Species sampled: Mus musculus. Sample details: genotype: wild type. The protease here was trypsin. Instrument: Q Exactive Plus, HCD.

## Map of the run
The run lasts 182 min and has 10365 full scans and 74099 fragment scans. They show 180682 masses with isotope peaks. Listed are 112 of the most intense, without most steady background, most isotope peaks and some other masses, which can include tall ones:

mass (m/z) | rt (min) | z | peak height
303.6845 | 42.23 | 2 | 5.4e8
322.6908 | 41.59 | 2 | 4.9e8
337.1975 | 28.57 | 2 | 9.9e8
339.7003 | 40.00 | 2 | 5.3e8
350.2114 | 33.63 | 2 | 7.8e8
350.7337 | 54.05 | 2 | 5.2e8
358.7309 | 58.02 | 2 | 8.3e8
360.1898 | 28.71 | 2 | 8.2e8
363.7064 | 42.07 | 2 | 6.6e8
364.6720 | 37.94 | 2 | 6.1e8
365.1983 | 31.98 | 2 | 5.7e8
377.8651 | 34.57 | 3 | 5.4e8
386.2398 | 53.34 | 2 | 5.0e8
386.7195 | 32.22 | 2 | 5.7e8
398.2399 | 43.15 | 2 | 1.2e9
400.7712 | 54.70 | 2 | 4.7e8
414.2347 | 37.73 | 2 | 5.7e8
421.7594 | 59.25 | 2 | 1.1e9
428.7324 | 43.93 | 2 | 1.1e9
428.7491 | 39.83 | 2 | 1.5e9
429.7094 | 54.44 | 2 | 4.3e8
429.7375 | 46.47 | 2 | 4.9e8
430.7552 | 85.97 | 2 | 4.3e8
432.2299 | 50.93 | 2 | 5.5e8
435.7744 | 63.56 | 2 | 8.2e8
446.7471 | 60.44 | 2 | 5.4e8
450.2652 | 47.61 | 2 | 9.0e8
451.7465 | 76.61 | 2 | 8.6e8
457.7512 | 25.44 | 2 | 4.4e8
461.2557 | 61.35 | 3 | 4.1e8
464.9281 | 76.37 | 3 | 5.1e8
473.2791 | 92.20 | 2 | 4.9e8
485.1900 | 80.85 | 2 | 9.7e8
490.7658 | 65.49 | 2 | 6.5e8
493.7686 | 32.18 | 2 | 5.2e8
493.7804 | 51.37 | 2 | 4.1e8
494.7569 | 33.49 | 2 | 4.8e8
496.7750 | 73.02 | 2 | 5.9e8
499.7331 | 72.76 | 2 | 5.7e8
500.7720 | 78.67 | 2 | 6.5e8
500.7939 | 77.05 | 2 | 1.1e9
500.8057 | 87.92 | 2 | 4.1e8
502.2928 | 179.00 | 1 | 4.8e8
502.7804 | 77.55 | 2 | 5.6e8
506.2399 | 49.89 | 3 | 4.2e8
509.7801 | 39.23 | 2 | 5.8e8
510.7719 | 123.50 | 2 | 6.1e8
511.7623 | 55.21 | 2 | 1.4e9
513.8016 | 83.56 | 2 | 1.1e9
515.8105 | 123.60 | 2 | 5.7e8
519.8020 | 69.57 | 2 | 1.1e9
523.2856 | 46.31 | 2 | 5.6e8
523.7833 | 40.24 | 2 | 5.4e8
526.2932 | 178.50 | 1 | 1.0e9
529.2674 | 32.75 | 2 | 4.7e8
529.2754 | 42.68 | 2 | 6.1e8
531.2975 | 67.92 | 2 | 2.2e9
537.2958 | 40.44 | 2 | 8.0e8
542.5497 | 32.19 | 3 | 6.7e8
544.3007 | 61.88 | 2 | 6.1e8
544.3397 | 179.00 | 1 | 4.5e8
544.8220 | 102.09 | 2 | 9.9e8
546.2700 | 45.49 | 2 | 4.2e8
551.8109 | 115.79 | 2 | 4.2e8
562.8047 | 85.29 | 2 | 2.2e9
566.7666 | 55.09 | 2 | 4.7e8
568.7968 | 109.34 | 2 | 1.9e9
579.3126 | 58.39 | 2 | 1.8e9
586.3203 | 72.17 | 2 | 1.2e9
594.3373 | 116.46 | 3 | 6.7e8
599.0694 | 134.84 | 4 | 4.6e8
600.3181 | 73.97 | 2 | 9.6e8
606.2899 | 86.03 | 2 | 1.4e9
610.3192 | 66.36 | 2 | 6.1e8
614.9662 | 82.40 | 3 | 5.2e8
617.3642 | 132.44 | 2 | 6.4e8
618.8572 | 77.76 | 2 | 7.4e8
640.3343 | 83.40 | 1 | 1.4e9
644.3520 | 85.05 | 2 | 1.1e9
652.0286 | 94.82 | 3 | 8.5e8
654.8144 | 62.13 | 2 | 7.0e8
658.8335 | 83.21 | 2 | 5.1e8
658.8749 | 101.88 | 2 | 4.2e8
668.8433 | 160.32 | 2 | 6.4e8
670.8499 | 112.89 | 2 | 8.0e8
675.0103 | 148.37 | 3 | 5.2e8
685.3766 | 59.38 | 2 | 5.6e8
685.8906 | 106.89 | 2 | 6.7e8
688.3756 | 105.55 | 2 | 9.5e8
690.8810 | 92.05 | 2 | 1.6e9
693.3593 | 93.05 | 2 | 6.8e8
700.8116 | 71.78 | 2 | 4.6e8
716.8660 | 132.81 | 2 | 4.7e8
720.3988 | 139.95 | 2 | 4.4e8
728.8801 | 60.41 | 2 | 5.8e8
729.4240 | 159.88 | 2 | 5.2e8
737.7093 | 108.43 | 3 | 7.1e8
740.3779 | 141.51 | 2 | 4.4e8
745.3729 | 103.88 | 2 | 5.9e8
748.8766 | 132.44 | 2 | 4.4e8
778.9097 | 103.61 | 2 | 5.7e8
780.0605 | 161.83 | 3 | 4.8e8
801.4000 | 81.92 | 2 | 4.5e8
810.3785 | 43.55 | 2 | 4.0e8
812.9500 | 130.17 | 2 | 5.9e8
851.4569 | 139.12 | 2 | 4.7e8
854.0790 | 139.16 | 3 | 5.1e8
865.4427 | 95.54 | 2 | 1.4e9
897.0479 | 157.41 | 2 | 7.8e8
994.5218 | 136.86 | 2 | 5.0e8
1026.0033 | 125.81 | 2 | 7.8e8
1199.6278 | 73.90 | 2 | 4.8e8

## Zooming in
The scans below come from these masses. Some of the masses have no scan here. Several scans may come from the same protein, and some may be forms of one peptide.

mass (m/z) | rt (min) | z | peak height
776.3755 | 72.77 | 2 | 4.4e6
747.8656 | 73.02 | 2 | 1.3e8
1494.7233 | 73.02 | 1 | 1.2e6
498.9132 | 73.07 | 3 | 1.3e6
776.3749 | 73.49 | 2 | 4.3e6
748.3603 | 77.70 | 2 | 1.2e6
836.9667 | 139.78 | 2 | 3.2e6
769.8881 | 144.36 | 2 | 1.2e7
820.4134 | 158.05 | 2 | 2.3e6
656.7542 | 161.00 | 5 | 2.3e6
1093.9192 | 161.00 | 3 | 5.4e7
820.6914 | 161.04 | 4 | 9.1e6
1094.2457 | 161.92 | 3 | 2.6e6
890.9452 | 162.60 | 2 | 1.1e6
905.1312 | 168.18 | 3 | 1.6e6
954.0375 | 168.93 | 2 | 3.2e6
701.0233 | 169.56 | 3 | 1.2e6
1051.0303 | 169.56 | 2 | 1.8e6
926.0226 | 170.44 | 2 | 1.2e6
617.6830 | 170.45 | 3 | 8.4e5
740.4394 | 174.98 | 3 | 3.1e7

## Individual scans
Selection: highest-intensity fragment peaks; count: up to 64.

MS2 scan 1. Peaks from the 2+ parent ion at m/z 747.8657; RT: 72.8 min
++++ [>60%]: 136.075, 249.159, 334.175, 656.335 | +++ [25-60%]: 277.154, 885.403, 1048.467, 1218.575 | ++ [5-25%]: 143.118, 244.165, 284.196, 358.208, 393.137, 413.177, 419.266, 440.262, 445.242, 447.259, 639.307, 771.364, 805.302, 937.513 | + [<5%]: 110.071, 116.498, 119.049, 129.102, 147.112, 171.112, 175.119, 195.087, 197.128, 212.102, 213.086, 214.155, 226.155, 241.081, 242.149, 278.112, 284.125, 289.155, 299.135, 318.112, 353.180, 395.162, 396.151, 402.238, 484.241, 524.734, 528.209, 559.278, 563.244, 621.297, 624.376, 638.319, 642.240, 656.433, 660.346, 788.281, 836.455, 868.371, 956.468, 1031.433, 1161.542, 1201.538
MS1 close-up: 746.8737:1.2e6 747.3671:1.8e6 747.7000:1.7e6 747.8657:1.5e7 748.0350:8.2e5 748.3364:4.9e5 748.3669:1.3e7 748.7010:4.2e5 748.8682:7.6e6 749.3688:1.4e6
ID: YLGLYNDPNSNPK (0.99)
Source protein: Electrogenic aspartate/glutamate antiporter SLC25A12, mitochondrial (Slc25a12, Q8BH59)
Assigned peaks: 129.102 [y1-H2O] | 136.075 [immonium Y] | 143.118 [internal LG-CO] | 147.112 [y1] | 171.112 [internal LG] | 212.102 [internal PN] | 213.086 [internal DP] | 226.155 [y2-H2O] | 244.165 [y2] | 249.159 [a2] | 277.154 [b2] | 278.112 [internal YN] | 284.196 [internal LGL] | 299.135 [internal PNS] | 334.175 [b3] | 358.208 [y3] | 393.137 [internal YND] | 413.177 [internal PNSN] | 419.266 [a4] | 445.242 [y4] | 447.259 [b4] | 524.734 [y9++] | 559.278 [y5] | 638.319 [y6-H2O] | 639.307 [y6-NH3] | 656.335 [y6] | 771.364 [y7] | 868.371 [y8-NH3] | 885.403 [y8] | 1031.433 [y9-NH3] | 1048.467 [y9] | 1161.542 [y10] | 1201.538 [y11-NH3] | 1218.575 [y11]

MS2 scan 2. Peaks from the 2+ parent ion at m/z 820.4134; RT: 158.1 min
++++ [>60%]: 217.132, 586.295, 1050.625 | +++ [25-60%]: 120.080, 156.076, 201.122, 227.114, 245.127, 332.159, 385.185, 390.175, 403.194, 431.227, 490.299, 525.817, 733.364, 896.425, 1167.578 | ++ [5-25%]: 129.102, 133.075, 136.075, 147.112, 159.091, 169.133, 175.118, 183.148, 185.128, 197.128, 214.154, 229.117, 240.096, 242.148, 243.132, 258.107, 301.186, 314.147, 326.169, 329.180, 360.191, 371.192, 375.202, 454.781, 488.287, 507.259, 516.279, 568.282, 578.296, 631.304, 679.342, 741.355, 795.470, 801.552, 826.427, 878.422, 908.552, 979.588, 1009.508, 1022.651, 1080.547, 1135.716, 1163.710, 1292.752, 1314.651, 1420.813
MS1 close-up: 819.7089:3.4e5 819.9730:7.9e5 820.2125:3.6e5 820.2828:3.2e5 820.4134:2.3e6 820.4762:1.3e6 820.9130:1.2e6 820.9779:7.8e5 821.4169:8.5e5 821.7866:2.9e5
ID: DIPFSAIYFPVYAH (0.99)
Source protein: Electrogenic aspartate/glutamate antiporter SLC25A12, mitochondrial (Slc25a12, Q8BH59)
Assigned peaks: 120.080 [immonium F] | 136.075 [immonium Y] | 156.076 [y1] | 201.122 [a2] | 227.114 [y2] | 229.117 [b2] | 314.147 [internal PFS-H2O] | 326.169 [b3] | 332.159 [internal PFS] | 360.191 [internal PVY] | 390.175 [y3] | 403.194 [internal PFSA] | 431.227 [internal PVYA] | 507.259 [internal YFPV] | 516.279 [internal PFSAI] | 586.295 [y5] | 631.304 [b6] | 679.342 [internal PFSAIY] | 733.364 [y6] | 896.425 [y7] | 1009.508 [y8] | 1080.547 [y9] | 1167.578 [y10] | 1314.651 [y11]

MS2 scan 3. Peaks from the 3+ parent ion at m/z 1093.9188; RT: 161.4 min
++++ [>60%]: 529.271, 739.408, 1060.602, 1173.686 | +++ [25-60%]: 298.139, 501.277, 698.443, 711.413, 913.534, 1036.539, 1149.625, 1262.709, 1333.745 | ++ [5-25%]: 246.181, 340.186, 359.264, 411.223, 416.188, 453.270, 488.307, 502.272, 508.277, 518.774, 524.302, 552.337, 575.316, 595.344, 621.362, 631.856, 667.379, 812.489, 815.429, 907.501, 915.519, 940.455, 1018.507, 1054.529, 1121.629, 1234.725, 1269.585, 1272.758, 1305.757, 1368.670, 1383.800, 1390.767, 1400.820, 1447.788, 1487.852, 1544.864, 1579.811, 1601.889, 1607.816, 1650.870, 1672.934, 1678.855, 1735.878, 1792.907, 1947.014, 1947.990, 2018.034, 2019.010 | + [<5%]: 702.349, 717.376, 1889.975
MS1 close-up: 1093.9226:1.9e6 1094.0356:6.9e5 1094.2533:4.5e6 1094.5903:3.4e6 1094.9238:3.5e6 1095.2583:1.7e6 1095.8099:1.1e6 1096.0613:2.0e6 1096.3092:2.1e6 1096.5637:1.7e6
ID: RDGSIPLPAEILAGGC(+57.02)AGGSQVIFTNPLEIVK (0.99)
Source protein: Electrogenic aspartate/glutamate antiporter SLC25A12, mitochondrial (Slc25a12, Q8BH59)
Assigned peaks: 246.181 [y2] | 298.139 [internal PAE] | 340.186 [internal PLE] | 359.264 [y3] | 411.223 [internal LPAE] | 416.188 [b4] | 453.270 [internal PLEI] | 488.307 [y4] | 501.277 [a5] | 508.277 [internal PLPAE] | 518.774 [b10++] | 529.271 [b5] | 552.337 [internal PLEIV] | 575.316 [b11++] | 595.344 [internal PAEILA] | 621.362 [internal PLPAEI] | 631.856 [b12++] | 667.379 [b13++] | 698.443 [y6] | 711.413 [a7] | 739.408 [b7] | 812.489 [y7] | 907.501 [b9] | 913.534 [y8] | 1036.539 [b10] | 1060.602 [y9] | 1121.629 [a11] | 1149.625 [b11] | 1173.686 [y10] | 1262.709 [b12] | 1272.758 [y11] | 1305.757 [a13] | 1333.745 [b13] | 1390.767 [b14] | 1400.820 [y12] | 1447.788 [b15] | 1487.852 [y13] | 1544.864 [y14] | 1601.889 [y15] | 1607.816 [b16] | 1650.870 [a17] | 1672.934 [y16] | 1678.855 [b17] | 1735.878 [b18] | 1792.907 [b19] | 1889.975 [y18] | 1947.014 [y19] | 2018.034 [y20]

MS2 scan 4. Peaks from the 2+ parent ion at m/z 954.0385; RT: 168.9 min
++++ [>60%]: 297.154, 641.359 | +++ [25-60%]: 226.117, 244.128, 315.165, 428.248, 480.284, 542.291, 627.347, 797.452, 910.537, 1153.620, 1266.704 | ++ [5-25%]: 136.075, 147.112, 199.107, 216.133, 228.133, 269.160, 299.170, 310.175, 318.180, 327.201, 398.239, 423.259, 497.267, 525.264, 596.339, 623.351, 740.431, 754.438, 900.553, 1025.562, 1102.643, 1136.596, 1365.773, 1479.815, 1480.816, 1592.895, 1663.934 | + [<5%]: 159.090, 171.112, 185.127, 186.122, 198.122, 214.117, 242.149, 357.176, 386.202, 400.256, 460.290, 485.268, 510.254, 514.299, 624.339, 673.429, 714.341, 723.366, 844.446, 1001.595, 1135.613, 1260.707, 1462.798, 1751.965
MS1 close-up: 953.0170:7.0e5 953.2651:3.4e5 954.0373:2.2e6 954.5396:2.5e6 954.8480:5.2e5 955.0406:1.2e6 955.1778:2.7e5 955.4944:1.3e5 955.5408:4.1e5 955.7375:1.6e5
ID: (+57.02)-VSALNVLQDLGLFGLYK (0.70)
Source protein: Electrogenic aspartate/glutamate antiporter SLC25A12, mitochondrial (Slc25a12, Q8BH59), if the peptide is right
Assigned peaks: 136.075 [immonium Y] | 147.112 [y1] | 171.112 [internal LG] | 185.127 [internal AL] | 186.122 [internal NV-CO] | 214.117 [internal NV] | 216.133 [a2] | 226.117 [b2-H2O] | 228.133 [internal LN] | 242.149 [internal LQ] | 244.128 [b2] | 297.154 [b3-H2O] | 299.170 [internal ALN] | 310.175 [y2] | 315.165 [b3] | 318.180 [internal GLF] | 327.201 [internal LNV] | 357.176 [internal LQD] | 386.202 [internal SALN] | 398.239 [internal ALNV] | 400.256 [a4] | 423.259 [y3] | 428.248 [b4] | 480.284 [y4] | 514.299 [a5] | 525.264 [b5-NH3] | 542.291 [b5] | 623.351 [b6-H2O] | 627.347 [y5] | 641.359 [b6] | 740.431 [y6] | 754.438 [b7] | 797.452 [y7] | 910.537 [y8] | 1025.562 [y9] | 1135.613 [y10-H2O] | 1136.596 [y10-NH3] | 1153.620 [y10] | 1266.704 [y11] | 1365.773 [y12] | 1462.798 [y13-NH3] | 1479.815 [y13] | 1480.816 [y13 M+1] | 1592.895 [y14] | 1663.934 [y15]

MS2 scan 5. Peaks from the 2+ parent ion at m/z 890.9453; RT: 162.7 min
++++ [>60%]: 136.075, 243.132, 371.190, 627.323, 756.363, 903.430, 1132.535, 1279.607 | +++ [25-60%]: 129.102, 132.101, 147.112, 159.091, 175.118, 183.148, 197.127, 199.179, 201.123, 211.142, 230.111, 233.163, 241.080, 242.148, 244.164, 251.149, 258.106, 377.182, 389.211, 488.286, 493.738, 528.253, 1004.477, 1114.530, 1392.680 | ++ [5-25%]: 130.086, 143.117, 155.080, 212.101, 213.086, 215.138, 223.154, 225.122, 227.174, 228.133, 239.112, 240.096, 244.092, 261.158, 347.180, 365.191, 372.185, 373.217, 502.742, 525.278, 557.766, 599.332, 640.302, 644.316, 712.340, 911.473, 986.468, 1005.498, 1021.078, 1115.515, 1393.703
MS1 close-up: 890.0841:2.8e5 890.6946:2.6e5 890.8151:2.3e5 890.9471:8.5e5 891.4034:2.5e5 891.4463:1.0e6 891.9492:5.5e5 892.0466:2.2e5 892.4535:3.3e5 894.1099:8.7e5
ID: HLNYVEFTQFLQEL (0.99)
Source protein: Electrogenic aspartate/glutamate antiporter SLC25A12, mitochondrial (Slc25a12, Q8BH59)
Assigned peaks: 132.101 [y1] | 136.075 [immonium Y] | 212.101 [internal TQ-H2O] | 223.154 [a2] | 228.133 [internal LN] | 230.111 [internal TQ] | 233.163 [internal FL-CO] | 240.096 [internal QE-H2O] | 242.148 [internal LQ] | 243.132 [y2-H2O] | 251.149 [b2] | 258.106 [internal QE] | 261.158 [internal FL] | 347.180 [b3-H2O] | 365.191 [b3] | 371.190 [y3-H2O] | 377.182 [internal NYV] | 493.738 [b8-H2O++] | 502.742 [b8++] | 528.253 [b4] | 557.766 [b9-H2O++] | 627.323 [b5] | 640.302 [b10++] | 756.363 [b6] | 903.430 [b7] | 986.468 [b8-H2O] | 1004.477 [b8] | 1114.530 [b9-H2O] | 1115.515 [b9-NH3] | 1132.535 [b9] | 1279.607 [b10] | 1392.680 [b11]

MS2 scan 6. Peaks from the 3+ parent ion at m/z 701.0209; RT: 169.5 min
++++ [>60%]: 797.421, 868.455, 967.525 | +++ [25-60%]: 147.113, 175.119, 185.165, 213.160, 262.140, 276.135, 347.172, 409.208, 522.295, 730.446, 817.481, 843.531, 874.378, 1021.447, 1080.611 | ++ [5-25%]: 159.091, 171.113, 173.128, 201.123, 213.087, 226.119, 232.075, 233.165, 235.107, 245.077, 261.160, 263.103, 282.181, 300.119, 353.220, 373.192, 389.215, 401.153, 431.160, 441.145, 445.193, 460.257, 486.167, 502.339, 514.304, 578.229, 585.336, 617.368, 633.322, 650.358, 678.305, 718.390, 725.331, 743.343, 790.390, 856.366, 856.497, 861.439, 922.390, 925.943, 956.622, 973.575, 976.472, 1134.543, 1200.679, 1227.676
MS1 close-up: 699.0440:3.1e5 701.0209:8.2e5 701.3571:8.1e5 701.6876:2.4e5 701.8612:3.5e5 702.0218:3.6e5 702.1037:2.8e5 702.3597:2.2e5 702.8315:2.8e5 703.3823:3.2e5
ID: VLC(+57.02)APDSMFIVAFQLFDK (0.99)
Source protein: Electrogenic aspartate/glutamate antiporter SLC25A12, mitochondrial (Slc25a12, Q8BH59)
Assigned peaks: 147.113 [y1] | 171.113 [internal VA] | 185.165 [a2] | 213.087 [internal PD] | 213.160 [b2] | 232.075 [internal C(+57.02)A] | 233.165 [internal FI-CO] | 235.107 [internal FD-CO] | 261.160 [internal FI] | 262.140 [y2] | 263.103 [internal FD] | 276.135 [internal FQ] | 300.119 [internal PDS] | 347.172 [internal AFQ] | 373.192 [b3] | 409.208 [y3] | 431.160 [internal PDSM] | 460.257 [internal AFQL] | 522.295 [y4] | 578.229 [internal PDSMF] | 633.322 [y5-NH3] | 650.358 [y5] | 725.331 [b7-H2O] | 743.343 [b7] | 797.421 [y6] | 856.366 [b8-H2O] | 868.455 [y7] | 874.378 [b8] | 967.525 [y8] | 1021.447 [b9] | 1080.611 [y9] | 1134.543 [b10] | 1227.676 [y10]

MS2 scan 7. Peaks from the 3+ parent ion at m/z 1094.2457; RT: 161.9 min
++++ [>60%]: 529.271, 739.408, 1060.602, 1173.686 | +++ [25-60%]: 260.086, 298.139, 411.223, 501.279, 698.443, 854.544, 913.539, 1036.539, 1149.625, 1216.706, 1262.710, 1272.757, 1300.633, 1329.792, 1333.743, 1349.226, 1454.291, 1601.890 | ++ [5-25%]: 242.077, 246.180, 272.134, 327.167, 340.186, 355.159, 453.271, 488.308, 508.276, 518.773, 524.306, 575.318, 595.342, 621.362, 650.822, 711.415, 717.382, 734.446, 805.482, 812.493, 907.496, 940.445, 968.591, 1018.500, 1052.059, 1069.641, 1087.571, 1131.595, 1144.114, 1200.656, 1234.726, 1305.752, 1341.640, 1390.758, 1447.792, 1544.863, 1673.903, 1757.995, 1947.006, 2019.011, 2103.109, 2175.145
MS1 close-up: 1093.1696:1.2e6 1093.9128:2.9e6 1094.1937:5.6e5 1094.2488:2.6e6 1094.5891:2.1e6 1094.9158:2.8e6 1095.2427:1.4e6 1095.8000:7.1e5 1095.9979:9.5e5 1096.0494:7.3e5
ID: RDGSIPLPAEILAGGC(+57.02)AGGSQVIFTNPLEIVK with an M+1 precursor (0.70)
Source protein: Electrogenic aspartate/glutamate antiporter SLC25A12, mitochondrial (Slc25a12, Q8BH59), if the peptide is right
Assigned peaks: 242.077 [internal DGS-H2O] | 246.180 [y2] | 260.086 [internal DGS] | 272.134 [b2] | 298.139 [internal PAE] | 340.186 [internal PLE] | 411.223 [internal LPAE] | 453.271 [internal PLEI] | 488.308 [y4] | 501.279 [a5] | 508.276 [internal PLPAE] | 518.773 [b10++] | 524.306 [internal PAEIL] | 529.271 [b5] | 575.318 [b11++] | 595.342 [internal PAEILA] | 621.362 [internal PLPAEI] | 698.443 [y6] | 711.415 [a7] | 739.408 [b7] | 812.493 [y7] | 907.496 [b9] | 913.539 [y8] | 1036.539 [b10] | 1060.602 [y9] | 1149.625 [b11] | 1173.686 [y10] | 1262.710 [b12] | 1272.757 [y11] | 1305.752 [a13] | 1333.743 [b13] | 1390.758 [b14] | 1447.792 [b15] | 1544.863 [y14] | 1601.890 [y15] | 1947.006 [y19]

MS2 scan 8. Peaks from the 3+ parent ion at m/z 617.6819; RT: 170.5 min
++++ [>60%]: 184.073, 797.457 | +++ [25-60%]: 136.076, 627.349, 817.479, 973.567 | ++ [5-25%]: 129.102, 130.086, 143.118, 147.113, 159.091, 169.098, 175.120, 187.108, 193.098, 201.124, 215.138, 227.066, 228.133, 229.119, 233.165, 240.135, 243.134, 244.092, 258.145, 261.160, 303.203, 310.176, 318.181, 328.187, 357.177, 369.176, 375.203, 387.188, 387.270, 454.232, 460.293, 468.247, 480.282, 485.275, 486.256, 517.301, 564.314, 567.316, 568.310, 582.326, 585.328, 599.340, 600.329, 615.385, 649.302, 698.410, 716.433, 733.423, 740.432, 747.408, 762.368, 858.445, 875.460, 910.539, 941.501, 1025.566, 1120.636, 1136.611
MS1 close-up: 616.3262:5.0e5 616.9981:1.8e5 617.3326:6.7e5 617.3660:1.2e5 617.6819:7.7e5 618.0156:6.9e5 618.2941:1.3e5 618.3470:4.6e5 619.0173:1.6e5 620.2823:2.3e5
ID: VSALN(+0.98)VLQDLGLFGLYK (0.98)
Source protein: Electrogenic aspartate/glutamate antiporter SLC25A12, mitochondrial (Slc25a12, Q8BH59)
Assigned peaks: 129.102 [y1-H2O] | 130.086 [y1-NH3] | 136.076 [immonium Y] | 147.113 [y1] | 169.098 [b2-H2O] | 187.108 [b2] | 240.135 [b3-H2O] | 258.145 [b3] | 310.176 [y2] | 318.181 [internal GLF] | 328.187 [internal LN(+0.98)V] | 357.177 [internal LQD] | 375.203 [internal GLFG] | 387.188 [internal SALN(+0.98)] | 468.247 [b5-H2O] | 480.282 [y4] | 486.256 [b5] | 567.316 [b6-H2O] | 568.310 [y10-H2O++] | 585.328 [b6] | 627.349 [y5] | 698.410 [b7] | 740.432 [y6] | 797.457 [y7] | 910.539 [y8] | 941.501 [b9] | 1025.566 [y9]

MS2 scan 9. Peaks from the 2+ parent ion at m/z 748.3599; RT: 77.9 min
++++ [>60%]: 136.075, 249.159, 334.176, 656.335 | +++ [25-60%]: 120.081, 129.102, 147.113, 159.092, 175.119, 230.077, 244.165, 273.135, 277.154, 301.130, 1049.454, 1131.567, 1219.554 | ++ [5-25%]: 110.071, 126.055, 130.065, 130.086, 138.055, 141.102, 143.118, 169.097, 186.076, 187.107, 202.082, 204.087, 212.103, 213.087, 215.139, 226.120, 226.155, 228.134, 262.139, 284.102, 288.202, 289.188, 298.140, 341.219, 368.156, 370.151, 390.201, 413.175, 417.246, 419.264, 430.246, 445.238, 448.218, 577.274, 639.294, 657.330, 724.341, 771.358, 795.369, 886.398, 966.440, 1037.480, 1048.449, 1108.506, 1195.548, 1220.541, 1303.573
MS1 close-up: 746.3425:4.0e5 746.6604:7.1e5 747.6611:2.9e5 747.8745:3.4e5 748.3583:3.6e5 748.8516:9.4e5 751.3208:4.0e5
Compared with scan 1, the neutral mass is about 0.99 Da heavier. Shared peaks include scan 1's b2, b3, y1, y2, y4, y6 and y7. Shifted by that mass: scan 1's y8 to 886.398, y9 to 1049.454, y11 to 1219.554.
ID: YLGLYN(+0.98)DPNSNPK (0.99)
Source protein: Electrogenic aspartate/glutamate antiporter SLC25A12, mitochondrial (Slc25a12, Q8BH59)
Assigned peaks: 129.102 [y1-H2O] | 130.086 [y1-NH3] | 136.075 [immonium Y] | 147.113 [y1] | 202.082 [internal NS] | 212.103 [internal PN] | 213.087 [internal DP] | 226.155 [y2-H2O] | 244.165 [y2] | 249.159 [a2] | 277.154 [b2] | 334.176 [b3] | 413.175 [internal PNSN] | 445.238 [y4] | 656.335 [y6] | 771.358 [y7] | 886.398 [y8] | 1049.454 [y9] | 1219.554 [y11]

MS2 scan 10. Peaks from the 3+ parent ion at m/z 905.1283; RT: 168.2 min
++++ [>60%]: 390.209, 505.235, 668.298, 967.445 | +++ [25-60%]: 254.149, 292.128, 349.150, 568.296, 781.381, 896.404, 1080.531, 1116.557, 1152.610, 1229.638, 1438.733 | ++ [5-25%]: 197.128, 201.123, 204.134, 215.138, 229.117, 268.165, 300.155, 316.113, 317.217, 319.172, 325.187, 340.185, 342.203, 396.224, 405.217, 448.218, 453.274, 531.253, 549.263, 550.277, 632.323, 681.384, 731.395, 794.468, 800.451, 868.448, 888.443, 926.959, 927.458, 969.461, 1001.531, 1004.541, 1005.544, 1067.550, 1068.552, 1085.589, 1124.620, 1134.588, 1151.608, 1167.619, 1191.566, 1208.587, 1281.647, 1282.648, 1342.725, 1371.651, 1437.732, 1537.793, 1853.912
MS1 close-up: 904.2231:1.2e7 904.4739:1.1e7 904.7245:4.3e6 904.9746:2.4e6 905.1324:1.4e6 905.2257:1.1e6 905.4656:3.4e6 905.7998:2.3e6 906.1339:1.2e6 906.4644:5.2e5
ID: YGQVTPLEIDILYQLADLYN(+0.98)ASGR (0.99)
Source protein: Electrogenic aspartate/glutamate antiporter SLC25A12, mitochondrial (Slc25a12, Q8BH59)
Assigned peaks: 201.123 [internal VT] | 229.117 [internal ID] | 292.128 [internal YQ] | 300.155 [internal LAD] | 319.172 [y3] | 340.185 [internal PLE] | 342.203 [internal IDI] | 349.150 [b3] | 390.209 [y4] | 448.218 [b4] | 505.235 [y5] | 531.253 [b5-H2O] | 549.263 [b5] | 568.296 [internal PLEID] | 668.298 [y6] | 681.384 [internal PLEIDI] | 781.381 [y7] | 888.443 [b8] | 896.404 [y8] | 967.445 [y9] | 1001.531 [b9] | 1080.531 [y10] | 1116.557 [b10] | 1191.566 [y11-NH3] | 1208.587 [y11] | 1229.638 [b11] | 1342.725 [b12] | 1371.651 [y12]

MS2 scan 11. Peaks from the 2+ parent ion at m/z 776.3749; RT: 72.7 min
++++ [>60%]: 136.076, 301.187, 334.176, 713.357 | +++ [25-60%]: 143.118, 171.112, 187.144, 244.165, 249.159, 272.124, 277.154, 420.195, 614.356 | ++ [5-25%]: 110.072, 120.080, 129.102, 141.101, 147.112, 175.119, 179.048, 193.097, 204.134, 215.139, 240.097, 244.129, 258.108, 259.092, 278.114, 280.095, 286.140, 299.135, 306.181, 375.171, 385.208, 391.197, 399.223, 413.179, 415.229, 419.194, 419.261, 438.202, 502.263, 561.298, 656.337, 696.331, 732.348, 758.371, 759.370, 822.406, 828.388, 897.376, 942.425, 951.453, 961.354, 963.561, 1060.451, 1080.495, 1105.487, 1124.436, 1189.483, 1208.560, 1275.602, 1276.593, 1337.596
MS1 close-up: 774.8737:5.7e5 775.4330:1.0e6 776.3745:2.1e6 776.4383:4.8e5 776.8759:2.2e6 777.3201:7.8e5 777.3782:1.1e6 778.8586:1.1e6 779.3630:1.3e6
ID: unassigned

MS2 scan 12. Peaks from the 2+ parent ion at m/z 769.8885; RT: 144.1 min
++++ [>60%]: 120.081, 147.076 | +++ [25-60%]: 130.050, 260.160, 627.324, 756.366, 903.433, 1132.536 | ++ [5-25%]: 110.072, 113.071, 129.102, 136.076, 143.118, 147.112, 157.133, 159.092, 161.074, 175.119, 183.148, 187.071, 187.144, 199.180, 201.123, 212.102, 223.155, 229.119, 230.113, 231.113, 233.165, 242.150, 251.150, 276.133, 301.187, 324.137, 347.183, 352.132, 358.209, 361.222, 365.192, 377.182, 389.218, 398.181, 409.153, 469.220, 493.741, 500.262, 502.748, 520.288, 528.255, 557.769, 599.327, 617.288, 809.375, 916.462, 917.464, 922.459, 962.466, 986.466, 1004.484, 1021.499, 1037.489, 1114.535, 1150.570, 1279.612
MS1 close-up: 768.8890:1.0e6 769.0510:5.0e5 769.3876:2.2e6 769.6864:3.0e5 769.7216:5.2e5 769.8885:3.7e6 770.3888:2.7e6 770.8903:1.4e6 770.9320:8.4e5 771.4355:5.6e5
Relative to scan 5, this peptide measures about 242.11 Da lighter. Recurring here: that scan's b4, b5, b6, b7, b8, b8++, b9 and b10.
ID: HLNYVEFTQFLQ (0.99)
Source protein: Electrogenic aspartate/glutamate antiporter SLC25A12, mitochondrial (Slc25a12, Q8BH59)
Assigned peaks: 110.072 [immonium H] | 120.081 [immonium F] | 130.050 [y1-NH3] | 136.076 [immonium Y] | 147.076 [y1] | 201.123 [internal VE-CO] | 212.102 [internal TQ-H2O] | 223.155 [a2] | 229.119 [internal VE] | 230.113 [internal TQ] | 242.150 [y2-H2O] | 251.150 [b2] | 260.160 [y2] | 276.133 [internal QF] | 347.183 [b3-H2O] | 365.192 [b3] | 377.182 [internal NYV] | 389.218 [y3-H2O] | 493.741 [b8-H2O++] | 500.262 [a4] | 502.748 [b8++] | 528.255 [b4] | 557.769 [b9-H2O++] | 599.327 [a5] | 627.324 [b5] | 756.366 [b6] | 903.433 [b7] | 986.466 [b8-H2O] | 1004.484 [b8] | 1114.535 [b9-H2O] | 1132.536 [b9] | 1279.612 [b10]

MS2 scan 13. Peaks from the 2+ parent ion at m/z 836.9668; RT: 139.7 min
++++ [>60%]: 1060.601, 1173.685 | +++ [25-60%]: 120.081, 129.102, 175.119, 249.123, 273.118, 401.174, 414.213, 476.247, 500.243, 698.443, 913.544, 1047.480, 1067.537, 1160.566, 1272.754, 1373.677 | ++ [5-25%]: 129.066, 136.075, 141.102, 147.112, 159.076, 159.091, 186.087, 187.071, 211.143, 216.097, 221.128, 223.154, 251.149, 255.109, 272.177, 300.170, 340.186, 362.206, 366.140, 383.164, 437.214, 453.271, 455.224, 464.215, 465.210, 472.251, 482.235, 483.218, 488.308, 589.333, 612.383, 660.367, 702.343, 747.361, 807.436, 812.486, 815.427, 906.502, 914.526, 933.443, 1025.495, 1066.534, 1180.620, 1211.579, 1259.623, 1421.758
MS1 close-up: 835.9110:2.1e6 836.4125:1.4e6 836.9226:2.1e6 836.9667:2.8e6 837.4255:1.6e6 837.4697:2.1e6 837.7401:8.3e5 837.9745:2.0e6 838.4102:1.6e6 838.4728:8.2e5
Compared with scan 3, this peptide measures about 1606.82 Da lighter. Recurring here: scan 3's y4, y6, y7, y9, y10 and y11. Shifted by that mass: scan 3's b18 to 129.066 (b2 here), b19 to 186.087 (b3 here).
ID: AGGSQVIFTNPLEIVK (0.99)
Source protein: Electrogenic aspartate/glutamate antiporter SLC25A12, mitochondrial (Slc25a12, Q8BH59) (or a close relative)
Assigned peaks: 120.081 [immonium F] | 129.066 [b2] | 129.102 [y1-H2O] | 147.112 [y1] | 186.087 [b3] | 255.109 [b4-H2O] | 273.118 [b4] | 340.186 [internal PLE] | 362.206 [internal IFT] | 383.164 [b5-H2O] | 401.174 [b5] | 453.271 [internal PLEI] | 472.251 [a6] | 476.247 [internal IFTN] | 482.235 [b6-H2O] | 483.218 [b6-NH3] | 488.308 [y4] | 500.243 [b6] | 698.443 [y6] | 812.486 [y7] | 1060.601 [y9] | 1173.685 [y10] | 1272.754 [y11]

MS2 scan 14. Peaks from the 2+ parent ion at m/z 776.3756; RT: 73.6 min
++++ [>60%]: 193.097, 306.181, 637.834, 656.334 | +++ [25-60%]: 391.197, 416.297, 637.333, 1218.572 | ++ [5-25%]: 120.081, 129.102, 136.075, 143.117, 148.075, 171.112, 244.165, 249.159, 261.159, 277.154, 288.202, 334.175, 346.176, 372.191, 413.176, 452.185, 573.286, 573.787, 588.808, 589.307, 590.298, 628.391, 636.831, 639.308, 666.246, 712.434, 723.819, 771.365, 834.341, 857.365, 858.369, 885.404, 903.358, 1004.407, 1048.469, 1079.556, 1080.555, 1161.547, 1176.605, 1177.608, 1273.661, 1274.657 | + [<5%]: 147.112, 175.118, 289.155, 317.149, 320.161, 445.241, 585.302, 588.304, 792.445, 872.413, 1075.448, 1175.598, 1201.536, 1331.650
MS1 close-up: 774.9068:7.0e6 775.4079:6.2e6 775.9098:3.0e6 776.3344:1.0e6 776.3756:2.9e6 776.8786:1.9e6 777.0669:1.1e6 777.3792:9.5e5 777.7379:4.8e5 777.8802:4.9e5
Against scan 1, the neutral mass is about 57.02 Da heavier. Recurring here: that scan's y2, y4, y6, y7, y8, y9, y10 and y11. Moved by the same mass: scan 1's b2 to 334.175, b3 to 391.197.
ID: (+57.02)-YLGLYNDPNSNPK (0.75)
Source protein: Electrogenic aspartate/glutamate antiporter SLC25A12, mitochondrial (Slc25a12, Q8BH59), if the peptide is right
Assigned peaks: 129.102 [y1-H2O] | 136.075 [immonium Y] | 143.117 [internal LG-CO] | 147.112 [y1] | 171.112 [internal LG] | 193.097 [a1] | 244.165 [y2] | 249.159 [internal LY-CO] | 277.154 [internal LY] | 306.181 [a2] | 320.161 [y6-NH3++] | 334.175 [b2] | 391.197 [b3] | 413.176 [internal PNSN] | 445.241 [y4] | 639.308 [y6-NH3] | 656.334 [y6] | 771.365 [y7] | 885.404 [y8] | 1048.469 [y9] | 1161.547 [y10] | 1201.536 [y11-NH3] | 1218.572 [y11] | 1331.650 [y12]

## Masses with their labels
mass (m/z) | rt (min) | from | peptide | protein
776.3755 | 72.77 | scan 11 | no label | -
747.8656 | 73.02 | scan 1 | YLGLYNDPNSNPK | Slc25a12
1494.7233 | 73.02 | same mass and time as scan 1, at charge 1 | YLGLYNDPNSNPK | Slc25a12
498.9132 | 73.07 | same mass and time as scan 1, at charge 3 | YLGLYNDPNSNPK | Slc25a12
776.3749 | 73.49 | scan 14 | (+57.02)-YLGLYNDPNSNPK (uncertain) | Slc25a12, if the peptide is right
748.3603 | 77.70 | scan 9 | YLGLYN(+0.98)DPNSNPK | Slc25a12
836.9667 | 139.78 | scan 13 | AGGSQVIFTNPLEIVK | Slc25a12 (or a close relative)
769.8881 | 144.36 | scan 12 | HLNYVEFTQFLQ | Slc25a12
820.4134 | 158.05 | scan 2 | DIPFSAIYFPVYAH | Slc25a12
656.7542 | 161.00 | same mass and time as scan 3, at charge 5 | RDGSIPLPAEILAGGC(+57.02)AGGSQVIFTNPLEIVK | Slc25a12
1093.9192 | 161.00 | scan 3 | RDGSIPLPAEILAGGC(+57.02)AGGSQVIFTNPLEIVK | Slc25a12
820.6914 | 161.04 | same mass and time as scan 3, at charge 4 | RDGSIPLPAEILAGGC(+57.02)AGGSQVIFTNPLEIVK | Slc25a12
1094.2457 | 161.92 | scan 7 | RDGSIPLPAEILAGGC(+57.02)AGGSQVIFTNPLEIVK with an M+1 precursor (uncertain) | Slc25a12, if the peptide is right
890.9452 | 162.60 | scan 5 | HLNYVEFTQFLQEL | Slc25a12
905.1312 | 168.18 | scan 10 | YGQVTPLEIDILYQLADLYN(+0.98)ASGR | Slc25a12
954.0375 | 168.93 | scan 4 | (+57.02)-VSALNVLQDLGLFGLYK (uncertain) | Slc25a12, if the peptide is right
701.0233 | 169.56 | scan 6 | VLC(+57.02)APDSMFIVAFQLFDK | Slc25a12
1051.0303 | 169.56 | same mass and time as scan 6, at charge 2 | VLC(+57.02)APDSMFIVAFQLFDK | Slc25a12
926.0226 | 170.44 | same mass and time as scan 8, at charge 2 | VSALN(+0.98)VLQDLGLFGLYK | Slc25a12
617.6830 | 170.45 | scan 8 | VSALN(+0.98)VLQDLGLFGLYK | Slc25a12
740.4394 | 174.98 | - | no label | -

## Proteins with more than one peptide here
- Scans 1, 2, 3, 5, 6, 8, 9, 10, 12 and 13: 9 peptides of Electrogenic aspartate/glutamate antiporter SLC25A12, mitochondrial (Slc25a12, Q8BH59). These scans cover residues 43-55, 83-100, 144-157, 260-283, 420-451, 466-482 and 491-504 of its 677 residues. 1 of the peptides could also come from a close relative. Scans 4, 7 and 14 may belong here too.